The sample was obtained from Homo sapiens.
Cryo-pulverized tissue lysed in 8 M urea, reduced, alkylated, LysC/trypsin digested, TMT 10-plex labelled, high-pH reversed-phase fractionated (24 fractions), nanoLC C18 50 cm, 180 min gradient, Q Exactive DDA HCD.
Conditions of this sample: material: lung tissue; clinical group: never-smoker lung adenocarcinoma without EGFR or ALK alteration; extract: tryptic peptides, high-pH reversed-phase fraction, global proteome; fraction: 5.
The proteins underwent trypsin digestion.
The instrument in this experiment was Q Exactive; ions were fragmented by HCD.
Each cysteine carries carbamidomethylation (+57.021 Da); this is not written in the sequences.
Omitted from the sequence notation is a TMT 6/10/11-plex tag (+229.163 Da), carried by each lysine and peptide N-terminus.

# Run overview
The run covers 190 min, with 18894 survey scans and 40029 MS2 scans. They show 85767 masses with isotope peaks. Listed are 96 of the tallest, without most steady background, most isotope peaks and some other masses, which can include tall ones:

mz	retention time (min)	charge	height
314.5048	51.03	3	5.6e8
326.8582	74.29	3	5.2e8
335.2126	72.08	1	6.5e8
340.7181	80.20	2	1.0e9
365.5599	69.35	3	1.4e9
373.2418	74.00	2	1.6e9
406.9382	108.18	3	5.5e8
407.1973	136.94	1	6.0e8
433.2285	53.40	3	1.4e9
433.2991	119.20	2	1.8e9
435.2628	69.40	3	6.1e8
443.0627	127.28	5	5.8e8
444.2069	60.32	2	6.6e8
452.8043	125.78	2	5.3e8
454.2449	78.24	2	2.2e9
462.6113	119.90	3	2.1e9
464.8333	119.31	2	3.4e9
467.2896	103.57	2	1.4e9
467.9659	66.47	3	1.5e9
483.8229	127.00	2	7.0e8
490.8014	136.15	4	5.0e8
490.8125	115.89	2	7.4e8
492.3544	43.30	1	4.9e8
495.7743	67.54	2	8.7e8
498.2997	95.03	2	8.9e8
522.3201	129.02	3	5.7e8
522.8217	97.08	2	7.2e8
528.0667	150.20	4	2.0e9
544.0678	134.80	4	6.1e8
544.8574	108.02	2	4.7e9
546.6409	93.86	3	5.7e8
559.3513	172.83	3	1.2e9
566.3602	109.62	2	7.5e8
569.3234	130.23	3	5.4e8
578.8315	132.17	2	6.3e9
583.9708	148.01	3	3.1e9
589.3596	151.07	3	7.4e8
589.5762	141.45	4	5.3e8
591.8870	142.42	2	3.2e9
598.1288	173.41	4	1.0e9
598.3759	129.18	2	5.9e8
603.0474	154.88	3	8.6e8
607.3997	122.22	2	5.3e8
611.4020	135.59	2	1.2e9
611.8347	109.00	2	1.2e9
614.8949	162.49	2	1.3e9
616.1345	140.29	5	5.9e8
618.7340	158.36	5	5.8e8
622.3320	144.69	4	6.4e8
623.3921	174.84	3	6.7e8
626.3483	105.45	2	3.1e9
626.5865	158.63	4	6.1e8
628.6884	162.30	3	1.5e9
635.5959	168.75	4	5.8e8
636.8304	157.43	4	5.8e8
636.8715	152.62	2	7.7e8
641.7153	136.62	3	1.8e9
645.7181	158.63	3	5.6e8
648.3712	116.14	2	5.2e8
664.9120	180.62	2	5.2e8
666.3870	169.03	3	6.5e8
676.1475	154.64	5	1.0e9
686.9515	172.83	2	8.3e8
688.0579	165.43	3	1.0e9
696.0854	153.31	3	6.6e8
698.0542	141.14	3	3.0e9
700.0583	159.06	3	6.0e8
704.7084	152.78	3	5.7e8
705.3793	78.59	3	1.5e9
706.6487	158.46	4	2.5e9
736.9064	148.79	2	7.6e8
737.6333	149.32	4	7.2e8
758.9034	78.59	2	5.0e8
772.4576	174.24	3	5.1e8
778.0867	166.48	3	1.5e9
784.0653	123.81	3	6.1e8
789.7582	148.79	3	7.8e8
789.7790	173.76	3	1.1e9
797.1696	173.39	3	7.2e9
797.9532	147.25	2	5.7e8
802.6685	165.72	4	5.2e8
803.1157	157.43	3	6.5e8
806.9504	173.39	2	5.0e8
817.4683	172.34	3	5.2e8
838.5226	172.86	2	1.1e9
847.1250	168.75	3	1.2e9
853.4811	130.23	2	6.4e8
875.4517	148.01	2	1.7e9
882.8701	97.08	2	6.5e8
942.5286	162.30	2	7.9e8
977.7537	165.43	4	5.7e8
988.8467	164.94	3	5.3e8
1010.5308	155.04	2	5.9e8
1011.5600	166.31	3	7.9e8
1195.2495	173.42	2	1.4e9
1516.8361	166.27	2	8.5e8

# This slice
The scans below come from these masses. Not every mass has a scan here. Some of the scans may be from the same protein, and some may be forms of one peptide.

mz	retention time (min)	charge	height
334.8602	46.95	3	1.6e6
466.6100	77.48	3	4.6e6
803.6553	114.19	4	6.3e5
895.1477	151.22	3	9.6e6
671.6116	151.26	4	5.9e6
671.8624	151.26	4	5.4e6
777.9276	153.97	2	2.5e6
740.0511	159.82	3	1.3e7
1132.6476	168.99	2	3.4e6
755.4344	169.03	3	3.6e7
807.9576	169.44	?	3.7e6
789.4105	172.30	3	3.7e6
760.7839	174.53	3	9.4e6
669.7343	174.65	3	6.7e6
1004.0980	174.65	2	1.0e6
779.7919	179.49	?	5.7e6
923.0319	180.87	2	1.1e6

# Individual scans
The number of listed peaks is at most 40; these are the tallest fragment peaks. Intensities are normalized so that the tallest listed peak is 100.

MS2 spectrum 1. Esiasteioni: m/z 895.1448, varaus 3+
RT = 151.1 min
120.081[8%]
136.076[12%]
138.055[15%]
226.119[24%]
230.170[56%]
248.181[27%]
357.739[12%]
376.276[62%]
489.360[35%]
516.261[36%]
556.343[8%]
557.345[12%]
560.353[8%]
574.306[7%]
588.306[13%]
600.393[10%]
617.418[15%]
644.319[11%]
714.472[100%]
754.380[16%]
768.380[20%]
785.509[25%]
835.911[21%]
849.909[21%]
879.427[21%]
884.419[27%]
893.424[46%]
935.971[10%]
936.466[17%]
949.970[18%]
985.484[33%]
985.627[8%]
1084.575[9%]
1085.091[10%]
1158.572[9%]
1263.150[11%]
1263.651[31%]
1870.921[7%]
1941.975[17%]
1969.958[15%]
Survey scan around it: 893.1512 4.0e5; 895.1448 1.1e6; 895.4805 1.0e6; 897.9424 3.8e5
Match: GNDQVRFELSCYSLAPQIK [secure, 99%]
Explained peaks: y1+ = 376.276 | y2+ = 489.360 | y3+ = 617.418 | y4+ = 714.472 | y4++ = 357.739 | y5+ = 785.509 | y7+ = 985.627 | b3+ = 516.261 | b4+ = 644.319 | b8++ = 588.306 | b11++ = 768.380 | b12++ = 849.909 | b13++ = 893.424 | b14++ = 949.970 | b15+ = 1969.958 | b15++ = 985.484 | y3-NH3+ = 600.393 | b8-NH3+ = 1158.572 | b13-H2O++ = 884.419 | a15+ = 1941.975 | int PQ = 226.119 | Imm-F = 120.081 | Imm-Y = 136.076 | intact tag = 230.170

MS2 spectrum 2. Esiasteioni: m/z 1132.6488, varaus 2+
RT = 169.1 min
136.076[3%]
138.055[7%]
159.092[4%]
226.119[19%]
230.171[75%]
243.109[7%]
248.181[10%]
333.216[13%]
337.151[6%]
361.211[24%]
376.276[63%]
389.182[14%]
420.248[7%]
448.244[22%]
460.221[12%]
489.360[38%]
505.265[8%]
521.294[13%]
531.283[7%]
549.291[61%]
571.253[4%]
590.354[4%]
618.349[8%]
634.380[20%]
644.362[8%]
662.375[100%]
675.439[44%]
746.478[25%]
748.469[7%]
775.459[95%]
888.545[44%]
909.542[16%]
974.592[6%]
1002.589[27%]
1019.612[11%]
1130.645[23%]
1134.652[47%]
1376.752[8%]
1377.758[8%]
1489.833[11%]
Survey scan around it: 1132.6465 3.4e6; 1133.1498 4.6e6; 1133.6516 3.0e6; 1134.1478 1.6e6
Match: MSTLLINQPQYAWLK [secure, 99%]
Explained peaks: y1+ = 376.276 | y2+ = 489.360 | y3+ = 675.439 | y4+ = 746.478 | y5+ = 909.542 | y7+ = 1134.652 | y9+ = 1376.752 | y10+ = 1489.833 | b1+ = 361.211 | b2+ = 448.244 | b3+ = 549.291 | b4+ = 662.375 | b5+ = 775.459 | b6+ = 888.545 | b7+ = 1002.589 | b8+ = 1130.645 | b3-H2O+ = 531.283 | b4-H2O+ = 644.362 | a1+ = 333.216 | a2+ = 420.248 | a3+ = 521.294 | a4+ = 634.380 | a7+ = 974.592 | int QP = 226.119 | int NQ = 243.109 | int PQY = 389.182 | int PQYA = 460.221 | Imm-Y = 136.076 | Imm-W = 159.092 | intact tag = 230.171 | y9+ 13C = 1377.758

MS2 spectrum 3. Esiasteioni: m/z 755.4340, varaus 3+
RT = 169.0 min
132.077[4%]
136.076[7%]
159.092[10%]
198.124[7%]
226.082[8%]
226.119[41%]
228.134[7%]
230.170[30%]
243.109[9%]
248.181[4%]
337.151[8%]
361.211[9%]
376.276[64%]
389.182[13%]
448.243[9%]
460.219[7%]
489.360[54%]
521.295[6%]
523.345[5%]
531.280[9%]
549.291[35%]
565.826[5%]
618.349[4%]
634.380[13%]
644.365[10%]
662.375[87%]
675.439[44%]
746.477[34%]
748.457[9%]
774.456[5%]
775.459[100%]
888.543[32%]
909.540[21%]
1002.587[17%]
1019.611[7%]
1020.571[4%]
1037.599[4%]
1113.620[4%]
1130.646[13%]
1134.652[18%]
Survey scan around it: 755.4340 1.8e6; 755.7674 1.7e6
Same neutral mass as scan 2, at another charge and at about the same time. Recurring here: scan 2's b7+, b8+, y1+, y2+, y3+, y4+, y5+ and y7+.
Match: MSTLLINQPQYAWLK [secure, 99%]
Explained peaks: y1+ = 376.276 | y2+ = 489.360 | y3+ = 675.439 | y4+ = 746.477 | y5+ = 909.540 | y6+ = 1037.599 | y7+ = 1134.652 | b1+ = 361.211 | b2+ = 448.243 | b3+ = 549.291 | b4+ = 662.375 | b5+ = 775.459 | b6+ = 888.543 | b7+ = 1002.587 | b8+ = 1130.646 | y6-NH3+ = 1020.571 | b3-H2O+ = 531.280 | b4-H2O+ = 644.365 | b8-NH3+ = 1113.620 | a3+ = 521.295 | a4+ = 634.380 | int QP-CO = 198.124 | int QP = 226.119 | int IN = 228.134 | int NQ = 243.109 | int PQY = 389.182 | int PQYA = 460.219 | Imm-Y = 136.076 | Imm-W = 159.092 | intact tag = 230.170

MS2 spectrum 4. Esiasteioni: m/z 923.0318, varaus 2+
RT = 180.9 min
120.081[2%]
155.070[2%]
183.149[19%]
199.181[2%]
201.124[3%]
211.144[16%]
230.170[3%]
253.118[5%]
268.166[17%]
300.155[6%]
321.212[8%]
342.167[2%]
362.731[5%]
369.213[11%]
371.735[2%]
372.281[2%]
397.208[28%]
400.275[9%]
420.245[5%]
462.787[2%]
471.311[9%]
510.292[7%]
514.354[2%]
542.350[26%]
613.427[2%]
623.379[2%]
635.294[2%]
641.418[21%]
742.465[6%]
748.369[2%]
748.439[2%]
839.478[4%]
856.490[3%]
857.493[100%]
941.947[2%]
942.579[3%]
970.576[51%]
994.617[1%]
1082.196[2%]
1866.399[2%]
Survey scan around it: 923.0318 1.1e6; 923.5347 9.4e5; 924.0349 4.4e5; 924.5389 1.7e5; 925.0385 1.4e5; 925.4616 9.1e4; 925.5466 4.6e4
Match: GIAAVTDIPLGEIISF [secure, 99%]
Explained peaks: y2+ = 253.118 | b2+ = 400.275 | b3+ = 471.311 | b4+ = 542.350 | b5+ = 641.418 | b6+ = 742.465 | b7+ = 857.493 | b8+ = 970.576 | b7-H2O+ = 839.478 | a2+ = 372.281 | a4+ = 514.354 | a5+ = 613.427 | a8+ = 942.579 | int IP-CO = 183.149 | int VT = 201.124 | int IP = 211.144 | int PLG = 268.166 | int LGE = 300.155 | int PLGE = 397.208 | int PLGEI = 510.292 | int PLGEII = 623.379 | Imm-F = 120.081 | intact tag = 230.170

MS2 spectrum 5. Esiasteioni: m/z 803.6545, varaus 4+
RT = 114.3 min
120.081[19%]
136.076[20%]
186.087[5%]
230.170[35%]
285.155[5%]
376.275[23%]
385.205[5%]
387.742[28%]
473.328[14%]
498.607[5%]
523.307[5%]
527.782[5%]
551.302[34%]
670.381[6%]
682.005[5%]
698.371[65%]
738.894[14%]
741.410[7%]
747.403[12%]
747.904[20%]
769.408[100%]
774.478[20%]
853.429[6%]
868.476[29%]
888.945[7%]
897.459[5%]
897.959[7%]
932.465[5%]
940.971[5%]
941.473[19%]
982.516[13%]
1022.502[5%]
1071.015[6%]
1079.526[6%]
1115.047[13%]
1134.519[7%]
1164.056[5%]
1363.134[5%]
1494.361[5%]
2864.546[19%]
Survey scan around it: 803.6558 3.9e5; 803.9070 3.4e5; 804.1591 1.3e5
Match: GTYFAVNANYSANDTYSRPDANGRK via the M+1 peak [secure, 99%]
Explained peaks: y1+ = 376.275 | y5+ = 774.478 | y5++ = 387.742 | y11++ = 747.403 | y11+++ = 498.607 | y14++ = 897.459 | y15++ = 940.971 | y16++ = 1022.502 | y16+++ = 682.005 | y17++ = 1079.526 | y18++ = 1115.047 | b3+ = 551.302 | b4+ = 698.371 | b5+ = 769.408 | b6+ = 868.476 | b7+ = 982.516 | y11-NH3++ = 738.894 | y13-NH3++ = 853.429 | y14-NH3++ = 888.945 | y15-NH3++ = 932.465 | y17-NH3++ = 1071.015 | a3+ = 523.307 | a5+ = 741.410 | int NA = 186.087 | int AVN = 285.155 | Imm-F = 120.081 | Imm-Y = 136.076 | intact tag = 230.170 | y11++ 13C = 747.904 | y14++ 13C = 897.959 | y15++ 13C = 941.473

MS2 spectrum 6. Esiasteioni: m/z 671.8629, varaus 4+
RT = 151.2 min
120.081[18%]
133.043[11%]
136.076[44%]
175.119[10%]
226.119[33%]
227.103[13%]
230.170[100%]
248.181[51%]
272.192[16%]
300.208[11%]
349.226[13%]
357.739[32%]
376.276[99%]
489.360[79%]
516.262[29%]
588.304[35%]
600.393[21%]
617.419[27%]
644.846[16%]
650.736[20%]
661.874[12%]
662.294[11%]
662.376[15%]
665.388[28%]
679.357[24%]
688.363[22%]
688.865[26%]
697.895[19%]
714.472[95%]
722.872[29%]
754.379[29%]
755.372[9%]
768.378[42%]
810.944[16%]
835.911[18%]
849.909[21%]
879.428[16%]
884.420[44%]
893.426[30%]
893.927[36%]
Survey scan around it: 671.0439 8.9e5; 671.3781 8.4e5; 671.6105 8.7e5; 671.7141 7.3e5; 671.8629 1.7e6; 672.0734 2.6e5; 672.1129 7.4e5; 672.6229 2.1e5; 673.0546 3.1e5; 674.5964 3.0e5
Match: GNDQVRFELSCYSLAPQIK via the M+1 peak [secure, 99%]
Explained peaks: y1+ = 376.276 | y2+ = 489.360 | y3+ = 617.419 | y4+ = 714.472 | y4++ = 357.739 | b3+ = 516.262 | b8++ = 588.304 | b9++ = 644.846 | b10++ = 688.363 | b11++ = 768.378 | b12++ = 849.909 | b13++ = 893.426 | y3-NH3+ = 600.393 | y4-NH3++ = 349.226 | b10-H2O++ = 679.357 | b13-H2O++ = 884.420 | int PQ = 226.119 | Imm-F = 120.081 | Imm-C(cam) = 133.043 | Imm-Y = 136.076 | intact tag = 230.170 | b10++ 13C = 688.865 | b13++ 13C = 893.927

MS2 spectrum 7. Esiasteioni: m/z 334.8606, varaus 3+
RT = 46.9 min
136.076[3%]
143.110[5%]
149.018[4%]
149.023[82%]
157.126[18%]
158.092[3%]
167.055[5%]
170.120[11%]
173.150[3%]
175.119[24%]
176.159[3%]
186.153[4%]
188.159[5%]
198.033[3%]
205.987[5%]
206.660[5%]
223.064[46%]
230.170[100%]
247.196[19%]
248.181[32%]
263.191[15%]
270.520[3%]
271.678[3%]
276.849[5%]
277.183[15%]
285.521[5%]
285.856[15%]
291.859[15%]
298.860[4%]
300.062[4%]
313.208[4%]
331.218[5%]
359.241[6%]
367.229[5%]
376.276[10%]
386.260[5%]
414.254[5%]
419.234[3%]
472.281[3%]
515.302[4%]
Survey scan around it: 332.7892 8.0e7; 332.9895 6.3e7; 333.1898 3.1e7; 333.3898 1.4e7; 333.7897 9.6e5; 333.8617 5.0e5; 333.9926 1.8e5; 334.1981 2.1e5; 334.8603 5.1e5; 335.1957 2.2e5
Match: not identified

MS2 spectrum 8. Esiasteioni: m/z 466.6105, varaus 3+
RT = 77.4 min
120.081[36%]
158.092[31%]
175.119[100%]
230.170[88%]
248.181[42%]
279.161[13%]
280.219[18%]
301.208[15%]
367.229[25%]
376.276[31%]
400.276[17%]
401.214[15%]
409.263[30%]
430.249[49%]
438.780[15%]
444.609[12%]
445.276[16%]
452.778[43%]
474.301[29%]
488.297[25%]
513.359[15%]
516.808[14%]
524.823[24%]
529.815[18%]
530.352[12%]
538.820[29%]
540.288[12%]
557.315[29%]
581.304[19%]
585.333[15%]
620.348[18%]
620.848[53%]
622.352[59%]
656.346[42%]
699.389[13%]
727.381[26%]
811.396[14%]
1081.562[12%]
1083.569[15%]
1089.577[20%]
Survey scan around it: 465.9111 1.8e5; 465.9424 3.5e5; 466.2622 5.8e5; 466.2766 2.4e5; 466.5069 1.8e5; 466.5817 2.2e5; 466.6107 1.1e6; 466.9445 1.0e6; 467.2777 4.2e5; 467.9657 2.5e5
Match: KTESATFR [secure, 99%]
Explained peaks: y1+ = 175.119 | y5+ = 581.304 | y7+ = 811.396 | b3++ = 409.263 | b4++ = 452.778 | b5++ = 488.297 | b6++ = 538.820 | y1-NH3+ = 158.092 | b6-H2O++ = 529.815 | Imm-F = 120.081 | intact tag = 230.170

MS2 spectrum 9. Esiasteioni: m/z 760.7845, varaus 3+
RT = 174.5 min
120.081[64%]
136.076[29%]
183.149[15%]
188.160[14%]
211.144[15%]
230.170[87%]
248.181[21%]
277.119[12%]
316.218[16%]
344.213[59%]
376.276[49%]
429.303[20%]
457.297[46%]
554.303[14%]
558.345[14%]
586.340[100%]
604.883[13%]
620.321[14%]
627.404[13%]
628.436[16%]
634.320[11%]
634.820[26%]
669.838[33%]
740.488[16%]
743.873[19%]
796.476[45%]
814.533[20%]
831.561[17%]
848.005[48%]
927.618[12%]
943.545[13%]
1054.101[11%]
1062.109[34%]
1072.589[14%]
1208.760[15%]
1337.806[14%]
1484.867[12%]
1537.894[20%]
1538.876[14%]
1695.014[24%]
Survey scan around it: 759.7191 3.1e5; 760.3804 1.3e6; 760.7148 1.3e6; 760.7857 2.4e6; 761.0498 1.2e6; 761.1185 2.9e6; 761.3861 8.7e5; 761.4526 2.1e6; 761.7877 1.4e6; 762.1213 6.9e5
Match: NLEPLFETYLSVLRK [secure, 99%]
Explained peaks: y1+ = 376.276 | y5+ = 831.561 | y8+ = 1208.760 | y8++ = 604.883 | y9+ = 1337.806 | y10+ = 1484.867 | y12+ = 1695.014 | y12++ = 848.005 | b1+ = 344.213 | b2+ = 457.297 | b3+ = 586.340 | b5+ = 796.476 | b6+ = 943.545 | b7+ = 1072.589 | y3-NH3+ = 628.436 | y5-NH3+ = 814.533 | y6-NH3+ = 927.618 | a1+ = 316.218 | a2+ = 429.303 | a3+ = 558.345 | int PL-CO = 183.149 | int PL = 211.144 | int FE = 277.119 | Imm-F = 120.081 | Imm-Y = 136.076 | intact tag = 230.170

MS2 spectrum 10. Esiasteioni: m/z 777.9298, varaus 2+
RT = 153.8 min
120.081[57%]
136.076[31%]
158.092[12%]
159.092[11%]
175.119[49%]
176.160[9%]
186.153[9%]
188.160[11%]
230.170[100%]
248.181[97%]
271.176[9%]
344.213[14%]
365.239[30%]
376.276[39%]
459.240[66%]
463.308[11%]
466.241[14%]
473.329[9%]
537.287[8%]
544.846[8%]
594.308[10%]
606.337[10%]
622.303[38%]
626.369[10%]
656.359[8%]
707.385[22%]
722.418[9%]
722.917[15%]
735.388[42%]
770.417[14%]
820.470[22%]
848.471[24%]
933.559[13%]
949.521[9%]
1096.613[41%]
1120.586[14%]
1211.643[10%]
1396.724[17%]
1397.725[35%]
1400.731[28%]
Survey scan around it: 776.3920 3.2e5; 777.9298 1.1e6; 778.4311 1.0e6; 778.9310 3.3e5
Match: NDYIITGGGFLR [secure, 99%]
Explained peaks: y1+ = 175.119 | y6+ = 606.337 | y7+ = 707.385 | y8+ = 820.470 | y9+ = 933.559 | y10+ = 1096.613 | y11+ = 1211.643 | b1+ = 344.213 | b2+ = 459.240 | b3+ = 622.303 | b4+ = 735.388 | b5+ = 848.471 | b6+ = 949.521 | b9+ = 1120.586 | y1-NH3+ = 158.092 | y2-NH3+ = 271.176 | a3+ = 594.308 | Imm-F = 120.081 | Imm-Y = 136.076 | intact tag = 230.170

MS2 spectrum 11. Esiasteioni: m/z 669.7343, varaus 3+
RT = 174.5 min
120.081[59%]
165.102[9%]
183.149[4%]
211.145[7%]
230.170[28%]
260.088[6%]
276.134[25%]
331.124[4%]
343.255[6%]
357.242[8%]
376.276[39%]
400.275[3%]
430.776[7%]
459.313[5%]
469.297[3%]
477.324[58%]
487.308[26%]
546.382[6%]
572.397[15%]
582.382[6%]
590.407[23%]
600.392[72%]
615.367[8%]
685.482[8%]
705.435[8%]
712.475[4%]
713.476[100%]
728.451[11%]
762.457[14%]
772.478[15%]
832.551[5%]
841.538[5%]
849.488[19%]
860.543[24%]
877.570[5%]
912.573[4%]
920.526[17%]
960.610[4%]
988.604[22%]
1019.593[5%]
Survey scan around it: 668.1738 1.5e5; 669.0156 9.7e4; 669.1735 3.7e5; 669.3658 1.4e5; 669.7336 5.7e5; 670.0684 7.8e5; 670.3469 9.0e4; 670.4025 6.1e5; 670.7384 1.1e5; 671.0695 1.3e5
Match: IGSIIFQVASGDITK [secure, 99%]
Explained peaks: y1+ = 376.276 | y2+ = 477.324 | y3+ = 590.407 | y4+ = 705.435 | y5+ = 762.457 | y6+ = 849.488 | y7+ = 920.526 | y8+ = 1019.593 | b1+ = 343.255 | b2+ = 400.275 | b3+ = 487.308 | b4+ = 600.392 | b5+ = 713.476 | b6+ = 860.543 | b7+ = 988.604 | y3-H2O+ = 572.397 | b3-H2O+ = 469.297 | b4-H2O+ = 582.382 | a3+ = 459.313 | a5+ = 685.482 | a6+ = 832.551 | a7+ = 960.610 | int SGD = 260.088 | int FQ = 276.134 | int ASGD = 331.124 | Imm-F = 120.081 | intact tag = 230.170

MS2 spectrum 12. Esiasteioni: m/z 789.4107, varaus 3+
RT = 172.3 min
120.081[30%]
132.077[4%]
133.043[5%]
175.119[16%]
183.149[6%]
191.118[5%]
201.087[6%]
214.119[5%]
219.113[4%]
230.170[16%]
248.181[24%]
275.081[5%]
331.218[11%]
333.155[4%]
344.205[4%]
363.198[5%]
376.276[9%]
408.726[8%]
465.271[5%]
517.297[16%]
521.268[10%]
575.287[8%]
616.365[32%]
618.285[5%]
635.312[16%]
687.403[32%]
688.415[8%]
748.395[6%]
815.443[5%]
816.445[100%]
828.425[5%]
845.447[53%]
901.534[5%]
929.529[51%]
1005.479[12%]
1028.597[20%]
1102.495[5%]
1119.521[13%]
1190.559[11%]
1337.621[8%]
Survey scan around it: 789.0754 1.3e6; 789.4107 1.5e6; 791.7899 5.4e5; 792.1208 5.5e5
Match: TWVAELVFANCPLNGTSTR via the M+1 peak [secure, 99%]
Explained peaks: y1+ = 175.119 | y3+ = 363.198 | y5+ = 521.268 | y6+ = 635.312 | y7+ = 748.395 | y8+ = 845.447 | y9+ = 1005.479 | y10+ = 1119.521 | y11+ = 1190.559 | y12+ = 1337.621 | b1+ = 331.218 | b2+ = 517.297 | b3+ = 616.365 | b4+ = 687.403 | b5+ = 816.445 | b6+ = 929.529 | b7+ = 1028.597 | y6-NH3+ = 618.285 | y8-NH3+ = 828.425 | y10-NH3+ = 1102.495 | a6+ = 901.534 | int FA-CO = 191.118 | int AE = 201.087 | int FA = 219.113 | int NC = 275.081 | int FAN = 333.155 | Imm-F = 120.081 | Imm-C(cam) = 133.043 | intact tag = 230.170

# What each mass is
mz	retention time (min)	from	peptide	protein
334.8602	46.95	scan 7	unlabelled	-
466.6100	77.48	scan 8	KTESATFR	PARP14
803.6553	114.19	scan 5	GTYFAVNANYSANDTYSRPDANGRK via the M+1 peak	PARP14
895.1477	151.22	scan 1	GNDQVRFELSCYSLAPQIK	ASS1
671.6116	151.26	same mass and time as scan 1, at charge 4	GNDQVRFELSCYSLAPQIK	ASS1
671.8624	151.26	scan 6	GNDQVRFELSCYSLAPQIK via the M+1 peak	ASS1
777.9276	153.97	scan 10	NDYIITGGGFLR	PARP14
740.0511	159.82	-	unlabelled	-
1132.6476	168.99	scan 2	MSTLLINQPQYAWLK	ALDH7A1
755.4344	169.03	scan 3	MSTLLINQPQYAWLK	ALDH7A1
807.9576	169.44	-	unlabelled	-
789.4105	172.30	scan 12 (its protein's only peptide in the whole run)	TWVAELVFANCPLNGTSTR via the M+1 peak	MED14 (rests on one peptide)
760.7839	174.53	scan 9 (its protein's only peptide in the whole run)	NLEPLFETYLSVLRK	KRT4 (or a close relative), a contaminant (rests on one peptide)
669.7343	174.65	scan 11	IGSIIFQVASGDITK	PARP14
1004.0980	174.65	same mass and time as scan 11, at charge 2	IGSIIFQVASGDITK	PARP14
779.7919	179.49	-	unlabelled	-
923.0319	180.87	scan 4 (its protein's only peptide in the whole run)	GIAAVTDIPLGEIISF	ASAH1 (rests on one peptide)

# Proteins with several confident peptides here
- Scans 5, 8, 10 and 11: 4 peptides of Protein mono-ADP-ribosyltransferase PARP14 (PARP14, Q460N5). These scans cover residues 1224-1238, 1283-1294, 1423-1430 and 1712-1736 of its 1801 residues.